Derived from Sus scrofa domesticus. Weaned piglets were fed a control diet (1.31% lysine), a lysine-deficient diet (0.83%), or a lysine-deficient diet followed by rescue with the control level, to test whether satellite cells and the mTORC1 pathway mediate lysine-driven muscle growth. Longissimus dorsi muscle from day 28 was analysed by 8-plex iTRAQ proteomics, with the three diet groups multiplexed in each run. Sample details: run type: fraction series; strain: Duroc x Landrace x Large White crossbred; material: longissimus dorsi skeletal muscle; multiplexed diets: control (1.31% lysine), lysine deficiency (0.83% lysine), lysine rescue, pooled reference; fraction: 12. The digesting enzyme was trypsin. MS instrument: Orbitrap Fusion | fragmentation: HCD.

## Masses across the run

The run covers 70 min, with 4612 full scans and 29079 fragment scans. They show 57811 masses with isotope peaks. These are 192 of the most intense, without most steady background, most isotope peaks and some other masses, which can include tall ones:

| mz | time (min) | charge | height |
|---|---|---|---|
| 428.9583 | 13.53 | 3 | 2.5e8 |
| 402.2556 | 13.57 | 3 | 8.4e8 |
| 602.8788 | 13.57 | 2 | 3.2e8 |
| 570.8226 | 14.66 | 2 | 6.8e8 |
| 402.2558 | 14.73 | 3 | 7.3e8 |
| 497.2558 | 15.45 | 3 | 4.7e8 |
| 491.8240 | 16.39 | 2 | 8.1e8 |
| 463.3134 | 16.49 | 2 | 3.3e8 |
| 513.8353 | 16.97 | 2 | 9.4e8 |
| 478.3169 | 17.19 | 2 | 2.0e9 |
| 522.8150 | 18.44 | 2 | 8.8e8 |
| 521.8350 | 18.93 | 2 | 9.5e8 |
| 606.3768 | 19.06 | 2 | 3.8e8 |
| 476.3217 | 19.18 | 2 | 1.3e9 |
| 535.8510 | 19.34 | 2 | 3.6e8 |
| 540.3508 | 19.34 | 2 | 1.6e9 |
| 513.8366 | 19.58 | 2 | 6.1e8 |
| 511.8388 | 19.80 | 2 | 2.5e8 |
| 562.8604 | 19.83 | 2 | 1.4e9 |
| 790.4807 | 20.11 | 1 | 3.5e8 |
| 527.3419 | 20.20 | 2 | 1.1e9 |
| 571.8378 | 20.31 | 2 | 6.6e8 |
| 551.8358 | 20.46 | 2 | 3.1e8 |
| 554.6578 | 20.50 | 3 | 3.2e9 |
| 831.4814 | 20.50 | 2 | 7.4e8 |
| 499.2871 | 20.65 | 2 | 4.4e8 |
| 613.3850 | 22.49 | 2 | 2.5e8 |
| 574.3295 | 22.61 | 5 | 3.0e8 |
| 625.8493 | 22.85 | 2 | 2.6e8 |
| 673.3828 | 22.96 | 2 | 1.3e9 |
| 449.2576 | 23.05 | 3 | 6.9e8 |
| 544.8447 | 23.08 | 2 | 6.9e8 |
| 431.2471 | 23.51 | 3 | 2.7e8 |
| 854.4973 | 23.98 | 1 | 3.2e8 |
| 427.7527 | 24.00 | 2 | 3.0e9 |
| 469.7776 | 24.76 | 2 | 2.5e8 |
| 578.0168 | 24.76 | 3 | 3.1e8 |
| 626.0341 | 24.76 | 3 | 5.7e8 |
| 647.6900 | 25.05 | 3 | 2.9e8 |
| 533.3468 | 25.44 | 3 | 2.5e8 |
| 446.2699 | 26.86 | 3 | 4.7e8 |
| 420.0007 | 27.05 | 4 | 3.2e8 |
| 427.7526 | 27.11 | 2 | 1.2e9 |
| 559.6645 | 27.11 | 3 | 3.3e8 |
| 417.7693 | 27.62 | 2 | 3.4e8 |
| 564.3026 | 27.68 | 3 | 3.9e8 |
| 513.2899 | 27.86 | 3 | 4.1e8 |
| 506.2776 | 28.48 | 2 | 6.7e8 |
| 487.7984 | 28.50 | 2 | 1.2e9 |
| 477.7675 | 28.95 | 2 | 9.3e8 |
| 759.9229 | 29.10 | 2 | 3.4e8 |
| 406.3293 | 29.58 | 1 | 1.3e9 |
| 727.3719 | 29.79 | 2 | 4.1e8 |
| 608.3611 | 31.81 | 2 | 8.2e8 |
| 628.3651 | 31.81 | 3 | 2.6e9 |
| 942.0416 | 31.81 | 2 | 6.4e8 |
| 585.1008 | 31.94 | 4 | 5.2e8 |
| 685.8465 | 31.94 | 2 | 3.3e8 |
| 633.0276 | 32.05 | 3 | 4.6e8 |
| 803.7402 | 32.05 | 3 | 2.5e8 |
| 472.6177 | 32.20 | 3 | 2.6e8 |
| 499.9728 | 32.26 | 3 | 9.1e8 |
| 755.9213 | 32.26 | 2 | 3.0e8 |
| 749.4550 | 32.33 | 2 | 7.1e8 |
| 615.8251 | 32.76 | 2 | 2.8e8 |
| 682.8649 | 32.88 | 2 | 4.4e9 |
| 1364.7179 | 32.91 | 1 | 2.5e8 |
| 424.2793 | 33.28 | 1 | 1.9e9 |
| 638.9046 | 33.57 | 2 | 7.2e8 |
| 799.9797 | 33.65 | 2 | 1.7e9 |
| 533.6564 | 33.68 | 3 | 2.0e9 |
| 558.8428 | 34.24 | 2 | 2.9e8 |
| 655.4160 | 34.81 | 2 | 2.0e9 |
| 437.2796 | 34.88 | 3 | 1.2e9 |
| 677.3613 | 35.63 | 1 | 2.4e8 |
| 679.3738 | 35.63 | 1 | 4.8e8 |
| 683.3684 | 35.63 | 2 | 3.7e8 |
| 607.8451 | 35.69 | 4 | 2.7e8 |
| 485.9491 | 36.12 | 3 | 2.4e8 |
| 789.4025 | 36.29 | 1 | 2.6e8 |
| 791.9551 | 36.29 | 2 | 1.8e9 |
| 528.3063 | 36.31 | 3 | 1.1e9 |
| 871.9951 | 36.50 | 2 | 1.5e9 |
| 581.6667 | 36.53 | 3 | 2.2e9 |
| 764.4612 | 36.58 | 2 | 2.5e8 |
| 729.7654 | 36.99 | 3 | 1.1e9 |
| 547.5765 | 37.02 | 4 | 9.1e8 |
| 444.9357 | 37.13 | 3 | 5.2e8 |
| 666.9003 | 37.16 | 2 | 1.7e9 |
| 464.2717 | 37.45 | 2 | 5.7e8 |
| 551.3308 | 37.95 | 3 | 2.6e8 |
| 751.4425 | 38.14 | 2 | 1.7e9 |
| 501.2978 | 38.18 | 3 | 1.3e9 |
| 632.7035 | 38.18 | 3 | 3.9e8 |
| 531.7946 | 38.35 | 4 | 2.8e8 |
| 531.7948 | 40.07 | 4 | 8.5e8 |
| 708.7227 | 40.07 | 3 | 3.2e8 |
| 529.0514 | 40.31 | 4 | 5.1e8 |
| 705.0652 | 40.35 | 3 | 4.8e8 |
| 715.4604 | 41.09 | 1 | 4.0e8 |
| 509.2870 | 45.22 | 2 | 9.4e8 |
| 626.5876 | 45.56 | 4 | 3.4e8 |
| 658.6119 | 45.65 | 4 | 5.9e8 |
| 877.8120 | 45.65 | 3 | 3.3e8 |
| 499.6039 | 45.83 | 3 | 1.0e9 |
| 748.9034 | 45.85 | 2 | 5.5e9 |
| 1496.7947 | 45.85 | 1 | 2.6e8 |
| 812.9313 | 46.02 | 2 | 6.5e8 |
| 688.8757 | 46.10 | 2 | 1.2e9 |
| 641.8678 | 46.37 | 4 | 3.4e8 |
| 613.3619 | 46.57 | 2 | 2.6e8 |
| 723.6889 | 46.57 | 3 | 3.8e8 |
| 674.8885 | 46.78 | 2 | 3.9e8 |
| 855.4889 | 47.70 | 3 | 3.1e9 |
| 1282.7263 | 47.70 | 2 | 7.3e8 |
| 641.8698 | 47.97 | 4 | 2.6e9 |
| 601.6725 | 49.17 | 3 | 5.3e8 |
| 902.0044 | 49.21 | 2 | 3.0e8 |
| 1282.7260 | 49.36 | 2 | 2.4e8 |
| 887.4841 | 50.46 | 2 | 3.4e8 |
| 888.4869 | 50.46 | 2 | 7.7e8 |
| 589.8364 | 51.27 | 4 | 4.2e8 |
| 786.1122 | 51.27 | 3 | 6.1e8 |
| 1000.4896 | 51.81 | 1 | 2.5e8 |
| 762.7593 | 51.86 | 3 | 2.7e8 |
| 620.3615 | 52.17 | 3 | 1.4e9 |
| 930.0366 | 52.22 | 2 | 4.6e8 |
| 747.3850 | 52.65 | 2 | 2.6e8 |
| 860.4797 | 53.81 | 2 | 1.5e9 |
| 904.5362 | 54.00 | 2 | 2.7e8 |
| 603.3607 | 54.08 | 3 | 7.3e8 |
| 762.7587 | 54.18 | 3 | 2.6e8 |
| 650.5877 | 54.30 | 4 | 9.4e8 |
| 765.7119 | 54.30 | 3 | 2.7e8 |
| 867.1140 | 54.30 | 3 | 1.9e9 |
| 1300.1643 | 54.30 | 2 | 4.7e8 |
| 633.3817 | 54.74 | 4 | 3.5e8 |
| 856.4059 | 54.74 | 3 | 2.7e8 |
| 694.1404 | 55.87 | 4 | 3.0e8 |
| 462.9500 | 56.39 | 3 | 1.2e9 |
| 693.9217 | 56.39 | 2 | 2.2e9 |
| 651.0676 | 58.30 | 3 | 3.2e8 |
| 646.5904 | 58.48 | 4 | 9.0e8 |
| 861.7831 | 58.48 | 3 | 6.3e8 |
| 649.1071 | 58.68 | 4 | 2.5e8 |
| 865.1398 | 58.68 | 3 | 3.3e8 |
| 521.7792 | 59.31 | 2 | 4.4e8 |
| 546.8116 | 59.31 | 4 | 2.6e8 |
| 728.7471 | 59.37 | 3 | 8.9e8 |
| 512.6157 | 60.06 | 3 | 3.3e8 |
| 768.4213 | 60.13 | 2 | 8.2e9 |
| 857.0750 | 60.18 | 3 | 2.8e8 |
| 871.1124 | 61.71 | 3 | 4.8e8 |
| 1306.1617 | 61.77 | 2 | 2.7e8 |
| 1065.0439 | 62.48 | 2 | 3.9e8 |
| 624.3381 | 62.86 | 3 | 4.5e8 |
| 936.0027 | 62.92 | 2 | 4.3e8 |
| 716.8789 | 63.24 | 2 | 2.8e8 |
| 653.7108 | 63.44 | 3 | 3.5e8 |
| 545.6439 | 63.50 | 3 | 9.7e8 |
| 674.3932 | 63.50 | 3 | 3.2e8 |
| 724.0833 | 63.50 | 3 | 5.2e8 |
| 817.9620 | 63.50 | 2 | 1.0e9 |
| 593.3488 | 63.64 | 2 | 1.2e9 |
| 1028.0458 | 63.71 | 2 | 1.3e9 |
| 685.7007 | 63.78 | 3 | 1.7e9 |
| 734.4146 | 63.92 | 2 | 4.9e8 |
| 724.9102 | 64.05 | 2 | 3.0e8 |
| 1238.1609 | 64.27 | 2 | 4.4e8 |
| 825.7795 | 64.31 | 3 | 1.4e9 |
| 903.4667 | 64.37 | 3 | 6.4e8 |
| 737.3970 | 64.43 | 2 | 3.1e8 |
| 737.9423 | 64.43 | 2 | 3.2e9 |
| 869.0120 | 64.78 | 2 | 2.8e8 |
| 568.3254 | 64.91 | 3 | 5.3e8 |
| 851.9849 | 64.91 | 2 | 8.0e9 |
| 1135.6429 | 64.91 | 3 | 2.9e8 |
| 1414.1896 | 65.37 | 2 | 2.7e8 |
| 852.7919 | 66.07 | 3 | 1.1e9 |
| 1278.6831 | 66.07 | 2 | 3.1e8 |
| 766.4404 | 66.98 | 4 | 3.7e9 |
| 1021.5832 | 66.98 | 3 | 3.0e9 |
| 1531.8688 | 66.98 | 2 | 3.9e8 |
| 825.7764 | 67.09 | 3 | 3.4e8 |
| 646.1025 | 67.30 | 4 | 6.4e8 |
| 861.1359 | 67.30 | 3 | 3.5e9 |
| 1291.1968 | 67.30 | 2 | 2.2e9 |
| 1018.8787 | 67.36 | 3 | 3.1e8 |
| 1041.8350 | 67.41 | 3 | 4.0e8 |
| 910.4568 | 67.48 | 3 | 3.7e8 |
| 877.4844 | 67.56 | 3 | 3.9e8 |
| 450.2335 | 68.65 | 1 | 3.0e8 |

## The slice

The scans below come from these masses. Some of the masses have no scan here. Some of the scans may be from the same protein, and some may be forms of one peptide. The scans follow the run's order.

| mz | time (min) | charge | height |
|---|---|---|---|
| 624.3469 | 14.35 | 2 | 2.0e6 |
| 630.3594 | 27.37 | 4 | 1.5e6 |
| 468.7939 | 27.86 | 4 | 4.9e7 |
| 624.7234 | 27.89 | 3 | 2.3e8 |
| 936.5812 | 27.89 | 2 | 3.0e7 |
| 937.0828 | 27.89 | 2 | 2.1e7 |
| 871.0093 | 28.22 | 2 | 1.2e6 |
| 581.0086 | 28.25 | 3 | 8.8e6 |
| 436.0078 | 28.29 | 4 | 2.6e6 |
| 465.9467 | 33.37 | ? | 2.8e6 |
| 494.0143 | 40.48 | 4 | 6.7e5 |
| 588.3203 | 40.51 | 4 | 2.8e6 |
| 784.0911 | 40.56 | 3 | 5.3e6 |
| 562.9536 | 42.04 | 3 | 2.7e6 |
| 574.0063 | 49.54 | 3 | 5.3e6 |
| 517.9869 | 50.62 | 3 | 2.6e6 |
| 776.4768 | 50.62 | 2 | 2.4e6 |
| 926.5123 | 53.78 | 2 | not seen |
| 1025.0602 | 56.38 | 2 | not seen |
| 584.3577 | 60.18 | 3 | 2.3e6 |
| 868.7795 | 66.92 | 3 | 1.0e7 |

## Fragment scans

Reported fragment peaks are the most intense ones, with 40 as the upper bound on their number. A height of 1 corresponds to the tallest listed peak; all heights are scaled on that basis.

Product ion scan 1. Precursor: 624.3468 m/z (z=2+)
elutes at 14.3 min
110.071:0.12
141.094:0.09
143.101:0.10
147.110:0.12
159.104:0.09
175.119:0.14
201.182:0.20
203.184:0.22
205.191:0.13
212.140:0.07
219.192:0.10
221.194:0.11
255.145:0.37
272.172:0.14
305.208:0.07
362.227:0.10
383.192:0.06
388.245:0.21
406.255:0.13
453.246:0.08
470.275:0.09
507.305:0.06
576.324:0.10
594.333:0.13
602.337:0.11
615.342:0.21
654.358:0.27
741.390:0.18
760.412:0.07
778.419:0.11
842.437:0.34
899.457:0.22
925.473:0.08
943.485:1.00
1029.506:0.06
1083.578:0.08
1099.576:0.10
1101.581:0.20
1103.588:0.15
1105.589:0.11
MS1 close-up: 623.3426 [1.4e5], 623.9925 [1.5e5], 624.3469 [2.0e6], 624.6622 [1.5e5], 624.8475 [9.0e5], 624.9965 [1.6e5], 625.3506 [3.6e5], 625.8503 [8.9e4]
Peak labels:
mz,ion
175.119,y1
255.145,y2-NH3
272.172,y2
383.192,int(PSPT)
406.255,b1
453.246,y4-NH3
470.275,y4
507.305,b2
576.324,b3-H2O
594.333,b3
615.342,prec-H2O++
654.358,y6
741.390,y7
760.412,b5-H2O
778.419,b5
842.437,y8
Proposed peptide: (+304.21)-TTSPSPTPR, firm

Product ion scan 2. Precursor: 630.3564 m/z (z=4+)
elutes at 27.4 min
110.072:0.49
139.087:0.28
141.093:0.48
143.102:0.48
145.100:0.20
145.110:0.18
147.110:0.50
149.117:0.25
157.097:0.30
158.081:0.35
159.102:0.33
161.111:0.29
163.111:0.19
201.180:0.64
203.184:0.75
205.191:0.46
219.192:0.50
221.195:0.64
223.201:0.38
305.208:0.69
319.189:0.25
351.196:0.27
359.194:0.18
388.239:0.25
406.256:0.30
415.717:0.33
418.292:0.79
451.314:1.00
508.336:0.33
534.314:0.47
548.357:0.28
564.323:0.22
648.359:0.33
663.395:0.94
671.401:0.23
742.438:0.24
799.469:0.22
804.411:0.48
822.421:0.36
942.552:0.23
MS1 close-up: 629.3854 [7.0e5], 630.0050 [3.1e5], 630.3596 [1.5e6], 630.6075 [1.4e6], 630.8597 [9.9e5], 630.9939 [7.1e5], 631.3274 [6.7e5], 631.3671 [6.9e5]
Peak labels:
mz,ion
406.256,b1
451.314,y1
534.314,b2
548.357,y4++
648.359,b3
663.395,y3
799.469,y9++
804.411,b5-H2O
822.421,b5
Proposed peptide: (+304.21)-TQNSSVSTSVQK(+304.21)PDK(+304.21), firm

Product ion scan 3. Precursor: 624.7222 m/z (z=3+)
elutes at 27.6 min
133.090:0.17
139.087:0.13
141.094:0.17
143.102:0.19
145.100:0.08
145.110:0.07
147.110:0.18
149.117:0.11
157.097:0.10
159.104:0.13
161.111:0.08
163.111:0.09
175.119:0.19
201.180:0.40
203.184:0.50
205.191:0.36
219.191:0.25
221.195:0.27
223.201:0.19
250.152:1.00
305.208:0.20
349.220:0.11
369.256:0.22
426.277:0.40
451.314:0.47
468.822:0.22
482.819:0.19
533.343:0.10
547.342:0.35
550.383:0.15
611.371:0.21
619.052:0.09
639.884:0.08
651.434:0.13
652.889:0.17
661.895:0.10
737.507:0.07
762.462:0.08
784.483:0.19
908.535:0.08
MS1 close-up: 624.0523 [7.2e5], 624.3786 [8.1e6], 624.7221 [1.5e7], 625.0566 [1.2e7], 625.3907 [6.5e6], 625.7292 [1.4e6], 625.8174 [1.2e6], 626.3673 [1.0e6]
Peak labels:
mz,ion
369.256,b1++
426.277,b2++
451.314,y1
482.819,b3++
547.342,b4++
550.383,y2
611.371,b5++
619.052,prec-NH3+++
651.434,y3
652.889,b6-H2O++
661.895,b6++
737.507,b1
762.462,y4-NH3
908.535,y5
Proposed peptide: (+304.21)-K(+304.21)NLEQTVK(+304.21), firm

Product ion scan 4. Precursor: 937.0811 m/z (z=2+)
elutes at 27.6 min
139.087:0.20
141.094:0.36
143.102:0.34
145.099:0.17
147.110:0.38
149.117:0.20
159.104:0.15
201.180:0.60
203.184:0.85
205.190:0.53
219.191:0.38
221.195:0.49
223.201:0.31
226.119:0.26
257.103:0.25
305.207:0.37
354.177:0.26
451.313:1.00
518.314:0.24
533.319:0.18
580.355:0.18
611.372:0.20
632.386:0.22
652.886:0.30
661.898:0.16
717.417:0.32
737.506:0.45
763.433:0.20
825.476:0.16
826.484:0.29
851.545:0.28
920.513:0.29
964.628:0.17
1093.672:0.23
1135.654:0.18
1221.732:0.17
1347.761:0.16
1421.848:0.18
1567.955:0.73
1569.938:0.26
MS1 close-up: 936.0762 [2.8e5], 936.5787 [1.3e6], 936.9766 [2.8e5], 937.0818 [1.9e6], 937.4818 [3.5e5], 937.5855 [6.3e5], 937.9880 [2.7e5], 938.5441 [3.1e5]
Peak labels:
mz,ion
451.313,y1
611.372,b5++
652.886,b6-H2O++
661.898,b6++
737.506,b1
851.545,b2
964.628,b3
1093.672,b4
1135.654,y7
1221.732,b5
1421.848,b7
Proposed peptide: (+304.21)-K(+304.21)NLEQTVK(+304.21) as its M+1 isotope, firm

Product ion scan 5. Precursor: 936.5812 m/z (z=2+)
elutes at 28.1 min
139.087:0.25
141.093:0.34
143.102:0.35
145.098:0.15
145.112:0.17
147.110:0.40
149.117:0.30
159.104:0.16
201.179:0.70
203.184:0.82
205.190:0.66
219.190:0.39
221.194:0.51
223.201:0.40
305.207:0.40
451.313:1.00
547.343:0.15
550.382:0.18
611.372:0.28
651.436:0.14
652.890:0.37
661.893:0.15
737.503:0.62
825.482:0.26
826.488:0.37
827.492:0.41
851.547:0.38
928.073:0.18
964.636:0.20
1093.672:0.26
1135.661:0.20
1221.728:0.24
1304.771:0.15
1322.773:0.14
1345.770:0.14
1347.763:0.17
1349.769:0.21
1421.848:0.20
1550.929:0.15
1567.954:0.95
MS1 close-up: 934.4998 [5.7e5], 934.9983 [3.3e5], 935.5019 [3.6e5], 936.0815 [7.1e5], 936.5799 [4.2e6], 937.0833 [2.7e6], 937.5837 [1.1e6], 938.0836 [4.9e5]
Same neutral mass as scan 3, at another charge and at about the same time. Shared peaks include scan 3's b1, b4++, b5++, b6++, y1, y2 and y3.
Peak labels:
mz,ion
451.313,y1
547.343,b4++
550.382,y2
611.372,b5++
651.436,y3
652.890,b6-H2O++
661.893,b6++
737.503,b1
851.547,b2
928.073,prec-NH3++
964.636,b3
1093.672,b4
1135.661,y7
1221.728,b5
1304.771,b6-H2O
1322.773,b6
1421.848,b7
Proposed peptide: (+304.21)-K(+304.21)NLEQTVK(+304.21), firm

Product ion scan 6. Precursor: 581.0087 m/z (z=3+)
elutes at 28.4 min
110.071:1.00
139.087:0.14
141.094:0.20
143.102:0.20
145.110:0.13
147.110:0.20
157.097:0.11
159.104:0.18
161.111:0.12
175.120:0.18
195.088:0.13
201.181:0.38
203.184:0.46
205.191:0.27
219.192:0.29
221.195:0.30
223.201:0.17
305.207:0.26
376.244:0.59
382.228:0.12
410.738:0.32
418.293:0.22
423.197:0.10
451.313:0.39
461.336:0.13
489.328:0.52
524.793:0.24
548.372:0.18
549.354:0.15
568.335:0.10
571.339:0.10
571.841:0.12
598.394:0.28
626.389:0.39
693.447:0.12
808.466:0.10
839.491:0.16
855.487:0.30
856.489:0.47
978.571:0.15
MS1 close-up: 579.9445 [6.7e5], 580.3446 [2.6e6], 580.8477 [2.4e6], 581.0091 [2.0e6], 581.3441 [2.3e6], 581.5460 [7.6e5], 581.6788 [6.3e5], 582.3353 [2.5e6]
Peak labels:
mz,ion
110.071,H immonium
195.088,int(HG)
376.244,b1
382.228,b4++
410.738,b5++
423.197,int(HGID)
451.313,y1
461.336,a2
489.328,b2
524.793,b7++
598.394,a3
626.389,b3
693.447,y3
808.466,y4
978.571,y6
Proposed peptide: (+304.21)-ALHHGIDLEK(+304.21), firm

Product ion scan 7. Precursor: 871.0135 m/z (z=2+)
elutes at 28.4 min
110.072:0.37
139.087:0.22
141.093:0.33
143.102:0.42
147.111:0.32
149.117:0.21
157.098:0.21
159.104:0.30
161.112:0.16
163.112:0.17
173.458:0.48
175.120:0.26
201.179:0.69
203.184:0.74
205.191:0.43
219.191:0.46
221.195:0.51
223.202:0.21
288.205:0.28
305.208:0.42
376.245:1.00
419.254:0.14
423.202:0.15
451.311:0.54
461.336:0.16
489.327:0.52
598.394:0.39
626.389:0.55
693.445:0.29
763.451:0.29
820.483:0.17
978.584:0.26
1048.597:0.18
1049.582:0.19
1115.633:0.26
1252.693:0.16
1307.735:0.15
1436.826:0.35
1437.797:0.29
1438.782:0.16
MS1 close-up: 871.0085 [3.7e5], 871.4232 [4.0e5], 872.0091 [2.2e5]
Same neutral mass as scan 6, in a different charge state and at about the same time. The peaks in common include that scan's b1, b2, b3, y1, y3 and y6.
Peak labels:
mz,ion
110.072,H immonium
376.245,b1
451.311,y1
461.336,a2
489.327,b2
598.394,a3
626.389,b3
693.445,y3
763.451,b4
820.483,b5
978.584,y6
1048.597,b7
1115.633,y7
1252.693,y8
Proposed peptide: (+304.21)-ALHHGIDLEK(+304.21), firm

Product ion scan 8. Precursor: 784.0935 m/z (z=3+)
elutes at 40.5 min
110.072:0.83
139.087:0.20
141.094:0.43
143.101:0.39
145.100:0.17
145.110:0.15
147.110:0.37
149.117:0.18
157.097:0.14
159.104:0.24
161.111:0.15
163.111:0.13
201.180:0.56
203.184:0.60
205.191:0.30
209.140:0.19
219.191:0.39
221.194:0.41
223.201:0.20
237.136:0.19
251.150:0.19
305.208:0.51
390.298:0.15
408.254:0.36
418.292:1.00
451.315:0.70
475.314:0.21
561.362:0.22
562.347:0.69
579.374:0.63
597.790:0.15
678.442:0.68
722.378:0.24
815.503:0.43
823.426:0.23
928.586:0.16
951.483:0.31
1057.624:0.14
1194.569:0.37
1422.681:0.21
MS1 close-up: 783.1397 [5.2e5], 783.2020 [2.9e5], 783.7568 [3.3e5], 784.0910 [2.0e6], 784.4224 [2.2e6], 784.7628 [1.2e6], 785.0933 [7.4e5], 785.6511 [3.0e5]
Peak labels:
mz,ion
110.072,H immonium
209.140,int(HV-CO)
237.136,int(HV)
251.150,int(LH)
390.298,a1
408.254,y4++
418.292,b1
451.315,y1
475.314,b2
561.362,y2-H2O
562.347,b3
579.374,y2
678.442,y3
722.378,b4
815.503,y4
823.426,b5
928.586,y5
951.483,b6
1057.624,y6
1194.569,b8
1422.681,b10
Proposed peptide: (+304.21)-IGSC(+57.02)TQQDVELHVQK(+304.21), firm

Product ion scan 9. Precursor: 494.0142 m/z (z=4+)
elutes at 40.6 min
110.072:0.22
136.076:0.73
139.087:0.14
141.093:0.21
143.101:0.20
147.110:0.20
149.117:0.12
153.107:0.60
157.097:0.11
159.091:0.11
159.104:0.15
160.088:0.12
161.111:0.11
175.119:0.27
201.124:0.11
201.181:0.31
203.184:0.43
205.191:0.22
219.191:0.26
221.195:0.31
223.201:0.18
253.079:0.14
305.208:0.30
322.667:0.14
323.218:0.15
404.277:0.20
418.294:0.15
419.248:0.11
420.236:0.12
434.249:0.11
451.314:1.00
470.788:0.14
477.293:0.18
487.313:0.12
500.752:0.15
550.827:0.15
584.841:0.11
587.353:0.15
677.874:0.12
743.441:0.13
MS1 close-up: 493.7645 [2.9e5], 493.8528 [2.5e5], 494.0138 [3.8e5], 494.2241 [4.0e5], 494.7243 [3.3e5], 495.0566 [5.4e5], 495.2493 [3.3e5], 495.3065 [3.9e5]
Peak labels:
mz,ion
110.072,H immonium
136.076,Y immonium
322.667,b3++
420.236,b1
451.314,y1
500.752,b7++
Proposed peptide: (+304.21)-DHSVAEGLNYMK(+304.21) as its M+1 isotope, speculative

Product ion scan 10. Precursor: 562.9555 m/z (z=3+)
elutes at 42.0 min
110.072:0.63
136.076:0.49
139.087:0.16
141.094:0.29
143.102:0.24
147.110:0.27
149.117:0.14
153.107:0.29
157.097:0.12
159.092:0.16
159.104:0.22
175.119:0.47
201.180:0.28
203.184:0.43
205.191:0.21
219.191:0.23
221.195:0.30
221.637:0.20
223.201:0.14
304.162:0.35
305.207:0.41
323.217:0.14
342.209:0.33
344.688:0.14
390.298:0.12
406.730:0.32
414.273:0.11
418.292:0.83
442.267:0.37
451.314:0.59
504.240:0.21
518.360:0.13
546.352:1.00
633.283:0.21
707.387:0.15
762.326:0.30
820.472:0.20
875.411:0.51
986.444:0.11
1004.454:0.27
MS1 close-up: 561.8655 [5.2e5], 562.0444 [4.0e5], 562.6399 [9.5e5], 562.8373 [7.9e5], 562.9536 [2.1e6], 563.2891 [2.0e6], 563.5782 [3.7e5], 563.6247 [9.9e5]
Peak labels:
mz,ion
110.072,H immonium
175.119,y1
304.162,y2
342.209,b3++
390.298,a1
406.730,b4++
418.292,b1
504.240,y4
518.360,a2
546.352,b2
633.283,y5
762.326,y6
875.411,y7
986.444,y8-H2O
1004.454,y8
Proposed peptide: (+304.21)-LQHELEEAEER, firm

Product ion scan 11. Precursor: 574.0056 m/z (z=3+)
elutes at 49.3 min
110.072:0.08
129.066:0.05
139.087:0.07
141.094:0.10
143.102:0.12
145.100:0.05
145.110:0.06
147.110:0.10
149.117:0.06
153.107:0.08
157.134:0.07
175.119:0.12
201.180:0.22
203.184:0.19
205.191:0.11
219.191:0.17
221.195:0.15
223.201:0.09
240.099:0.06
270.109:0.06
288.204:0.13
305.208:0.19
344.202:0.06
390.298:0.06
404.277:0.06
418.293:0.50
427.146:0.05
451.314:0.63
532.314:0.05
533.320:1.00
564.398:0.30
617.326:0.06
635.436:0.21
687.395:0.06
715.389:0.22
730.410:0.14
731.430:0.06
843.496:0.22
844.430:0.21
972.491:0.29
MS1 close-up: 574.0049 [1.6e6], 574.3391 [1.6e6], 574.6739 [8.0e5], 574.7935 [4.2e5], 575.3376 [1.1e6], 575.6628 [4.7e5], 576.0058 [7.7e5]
Peak labels:
mz,ion
390.298,a1
418.293,b1
427.146,int(DE(-18.01)AE)
451.314,y1
533.320,b2
564.398,y2
635.436,y3
687.395,a4
715.389,b4
844.430,b5
972.491,b6
Proposed peptide: (+304.21)-LDE(-18.01)AEQLALK(+304.21), tentative; or (+304.21)-LDE(-18.01)AEQIALK(+304.21), tentative
These differ only by I and L, which have the same mass.

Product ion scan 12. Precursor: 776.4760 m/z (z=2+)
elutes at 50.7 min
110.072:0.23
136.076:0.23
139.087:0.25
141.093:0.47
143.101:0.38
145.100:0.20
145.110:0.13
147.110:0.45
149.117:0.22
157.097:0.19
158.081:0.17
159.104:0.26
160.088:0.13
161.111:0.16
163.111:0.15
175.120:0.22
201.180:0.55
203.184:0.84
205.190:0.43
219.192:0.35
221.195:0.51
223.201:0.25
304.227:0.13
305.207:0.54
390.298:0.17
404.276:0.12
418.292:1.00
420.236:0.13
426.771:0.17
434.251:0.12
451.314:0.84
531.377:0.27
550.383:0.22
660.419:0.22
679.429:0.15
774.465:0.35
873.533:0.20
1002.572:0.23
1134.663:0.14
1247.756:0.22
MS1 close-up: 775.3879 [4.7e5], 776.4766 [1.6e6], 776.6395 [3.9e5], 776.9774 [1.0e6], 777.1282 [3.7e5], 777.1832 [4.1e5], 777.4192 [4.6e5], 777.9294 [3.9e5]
Peak labels:
mz,ion
390.298,a1
418.292,b1
451.314,y1
531.377,b2
550.383,y2
660.419,b3
679.429,y3
774.465,b4
873.533,b5
1002.572,b6
1134.663,y7
Proposed peptide: (+304.21)-ILENVEVK(+304.21), firm

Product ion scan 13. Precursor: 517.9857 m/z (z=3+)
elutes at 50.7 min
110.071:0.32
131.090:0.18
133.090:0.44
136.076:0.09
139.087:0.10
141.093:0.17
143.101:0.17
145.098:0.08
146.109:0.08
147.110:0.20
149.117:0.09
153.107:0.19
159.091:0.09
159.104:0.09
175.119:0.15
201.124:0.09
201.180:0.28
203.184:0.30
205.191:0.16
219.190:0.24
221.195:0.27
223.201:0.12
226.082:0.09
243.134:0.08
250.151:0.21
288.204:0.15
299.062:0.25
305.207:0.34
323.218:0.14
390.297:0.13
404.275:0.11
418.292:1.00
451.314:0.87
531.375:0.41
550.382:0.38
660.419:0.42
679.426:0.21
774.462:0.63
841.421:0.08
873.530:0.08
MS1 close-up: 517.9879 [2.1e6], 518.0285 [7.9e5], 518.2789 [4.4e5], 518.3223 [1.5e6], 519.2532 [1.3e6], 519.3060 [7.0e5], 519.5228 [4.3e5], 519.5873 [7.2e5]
Same neutral mass as scan 12, at another charge and at about the same time. Shared peaks include scan 12's b1, b2, b3, b4, b5, y1, y2 and y3.
Peak labels:
mz,ion
243.134,int(LE)
390.297,a1
418.292,b1
451.314,y1
531.375,b2
550.382,y2
660.419,b3
679.426,y3
774.462,b4
873.530,b5
Proposed peptide: (+304.21)-ILENVEVK(+304.21), firm

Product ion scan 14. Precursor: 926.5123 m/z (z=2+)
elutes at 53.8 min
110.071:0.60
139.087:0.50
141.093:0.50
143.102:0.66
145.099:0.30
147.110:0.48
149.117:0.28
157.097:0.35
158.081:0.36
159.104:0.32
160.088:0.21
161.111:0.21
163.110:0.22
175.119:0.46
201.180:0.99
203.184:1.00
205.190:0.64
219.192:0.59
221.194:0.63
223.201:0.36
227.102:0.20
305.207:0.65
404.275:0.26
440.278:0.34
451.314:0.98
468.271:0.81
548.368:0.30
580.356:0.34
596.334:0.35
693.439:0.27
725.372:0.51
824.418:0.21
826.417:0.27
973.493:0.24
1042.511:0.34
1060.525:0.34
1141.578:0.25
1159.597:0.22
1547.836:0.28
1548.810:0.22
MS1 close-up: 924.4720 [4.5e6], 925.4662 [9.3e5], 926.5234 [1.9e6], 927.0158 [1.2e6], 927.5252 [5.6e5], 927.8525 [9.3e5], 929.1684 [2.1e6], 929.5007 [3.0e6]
Peak labels:
mz,ion
440.278,y5++
451.314,y1
468.271,b1
580.356,y2
596.334,b2
693.439,y3
725.372,b3
826.417,b4
973.493,b5
1042.511,b6-H2O
1060.525,b6
1141.578,b7-H2O
1159.597,b7
Proposed peptide: (+304.21)-YQETFSVIEK(+304.21), firm

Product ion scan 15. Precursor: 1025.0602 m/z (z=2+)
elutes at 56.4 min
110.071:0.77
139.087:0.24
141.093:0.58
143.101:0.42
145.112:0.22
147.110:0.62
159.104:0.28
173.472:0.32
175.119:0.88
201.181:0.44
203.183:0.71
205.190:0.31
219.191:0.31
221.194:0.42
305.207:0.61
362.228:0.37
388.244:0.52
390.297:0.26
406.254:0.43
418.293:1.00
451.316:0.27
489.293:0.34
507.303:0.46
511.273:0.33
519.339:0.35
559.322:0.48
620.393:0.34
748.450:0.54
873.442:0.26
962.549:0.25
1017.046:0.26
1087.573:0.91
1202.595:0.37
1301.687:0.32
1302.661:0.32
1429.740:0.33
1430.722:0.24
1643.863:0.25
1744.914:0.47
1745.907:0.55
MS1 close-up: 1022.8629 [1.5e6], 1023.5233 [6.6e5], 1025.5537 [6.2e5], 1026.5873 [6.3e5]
Peak labels:
mz,ion
175.119,y1
406.254,b1
489.293,b2-H2O
507.303,b2
559.322,y5
620.393,b3
748.450,b4
873.442,y8
962.549,b6
1087.573,y10
1202.595,y11
1301.687,y12
1429.740,y13
1643.863,y15
Proposed peptide: (+304.21)-TTLQVDTLNAELAAER, firm

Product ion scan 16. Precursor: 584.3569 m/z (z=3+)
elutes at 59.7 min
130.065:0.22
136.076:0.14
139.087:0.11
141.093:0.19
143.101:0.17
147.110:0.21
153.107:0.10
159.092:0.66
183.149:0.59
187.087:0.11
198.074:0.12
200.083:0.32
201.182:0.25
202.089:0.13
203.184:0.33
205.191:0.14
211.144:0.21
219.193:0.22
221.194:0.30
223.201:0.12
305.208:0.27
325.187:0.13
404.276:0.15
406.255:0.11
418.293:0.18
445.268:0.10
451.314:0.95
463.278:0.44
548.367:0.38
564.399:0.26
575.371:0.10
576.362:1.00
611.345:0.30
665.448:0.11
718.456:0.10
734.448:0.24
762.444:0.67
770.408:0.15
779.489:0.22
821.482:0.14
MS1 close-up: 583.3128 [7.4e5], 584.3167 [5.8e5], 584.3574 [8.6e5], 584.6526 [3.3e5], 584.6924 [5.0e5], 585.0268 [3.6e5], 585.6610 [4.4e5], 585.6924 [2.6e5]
Peak labels:
mz,ion
159.092,W immonium
183.149,int(PI-CO)
211.144,int(PI)
325.187,int(PIN)
406.255,b1
445.268,b2-H2O
451.314,y1
463.278,b2
548.367,a3
564.399,y2
576.362,b3
665.448,y3
734.448,a4
762.444,b4
779.489,y4
Proposed peptide: (+304.21)-TGLWPINTLK(+304.21), firm

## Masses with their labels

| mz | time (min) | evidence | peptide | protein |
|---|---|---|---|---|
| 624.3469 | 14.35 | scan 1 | (+304.21)-TTSPSPTPR | LIM domain 7 (A0A8D1SH55) |
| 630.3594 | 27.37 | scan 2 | (+304.21)-TQNSSVSTSVQK(+304.21)PDK(+304.21) | LIM domain 7 (A0A8D1SH55) |
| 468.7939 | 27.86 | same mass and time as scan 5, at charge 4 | (+304.21)-K(+304.21)NLEQTVK(+304.21) | MYH1 |
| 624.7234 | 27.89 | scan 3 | (+304.21)-K(+304.21)NLEQTVK(+304.21) | MYH1 |
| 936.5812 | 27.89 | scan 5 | (+304.21)-K(+304.21)NLEQTVK(+304.21) | MYH1 |
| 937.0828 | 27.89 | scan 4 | (+304.21)-K(+304.21)NLEQTVK(+304.21) as its M+1 isotope | MYH1 |
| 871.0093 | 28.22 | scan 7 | (+304.21)-ALHHGIDLEK(+304.21) | Aspartate--tRNA ligase, cytoplasmic (F1S0D9) |
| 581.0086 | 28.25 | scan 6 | (+304.21)-ALHHGIDLEK(+304.21) | Aspartate--tRNA ligase, cytoplasmic (F1S0D9) |
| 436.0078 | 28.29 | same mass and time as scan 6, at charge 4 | (+304.21)-ALHHGIDLEK(+304.21) | Aspartate--tRNA ligase, cytoplasmic (F1S0D9) |
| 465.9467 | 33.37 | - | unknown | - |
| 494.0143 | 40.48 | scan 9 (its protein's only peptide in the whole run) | (+304.21)-DHSVAEGLNYMK(+304.21) as its M+1 isotope (only a guess) | Delta(3,5)-Delta(2,4)-dienoyl-CoA isomerase, mitochondrial (A0A8D1L917), if the peptide is right (rests on one peptide) |
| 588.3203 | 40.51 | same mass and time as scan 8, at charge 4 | (+304.21)-IGSC(+57.02)TQQDVELHVQK(+304.21) | Aspartate--tRNA ligase, cytoplasmic (F1S0D9) |
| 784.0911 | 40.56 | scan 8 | (+304.21)-IGSC(+57.02)TQQDVELHVQK(+304.21) | Aspartate--tRNA ligase, cytoplasmic (F1S0D9) |
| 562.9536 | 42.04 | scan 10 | (+304.21)-LQHELEEAEER | MYH1 (or a close relative) |
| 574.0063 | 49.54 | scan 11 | (+304.21)-LDE(-18.01)AEQLALK(+304.21) (I or L uncertain) | MYH1 (or a close relative) |
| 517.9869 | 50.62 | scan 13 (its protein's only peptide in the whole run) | (+304.21)-ILENVEVK(+304.21) | PPID (rests on one peptide) |
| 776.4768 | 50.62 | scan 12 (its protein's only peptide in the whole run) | (+304.21)-ILENVEVK(+304.21) | PPID (rests on one peptide) |
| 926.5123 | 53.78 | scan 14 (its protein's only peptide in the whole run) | (+304.21)-YQETFSVIEK(+304.21) | Delta(3,5)-Delta(2,4)-dienoyl-CoA isomerase, mitochondrial (A0A8D1L917) (rests on one peptide) |
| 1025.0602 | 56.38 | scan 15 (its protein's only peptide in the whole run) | (+304.21)-TTLQVDTLNAELAAER | Myosin-10 (A0A480HB69) (rests on one peptide) |
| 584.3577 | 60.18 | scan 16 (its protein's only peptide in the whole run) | (+304.21)-TGLWPINTLK(+304.21) | APOH (rests on one peptide) |
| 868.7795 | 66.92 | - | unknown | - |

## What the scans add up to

- Scans 1 and 2: 2 peptides of LIM domain 7 (A0A8D1SH55). These scans cover residues 815-829 and 1449-1457 of its 1553 residues.
- Scans 3, 4, 5, 10 and 11: 3 peptides of Myosin-1 (MYH1, Q9TV61). These scans cover residues 1788-1795, 1801-1810 and 1903-1913 of its 1939 residues. 2 of the peptides could also come from a close relative.
- Scans 6, 7 and 8: 2 peptides of Aspartate--tRNA ligase, cytoplasmic (F1S0D9). These scans cover residues 127-141 and 442-451 of its 501 residues.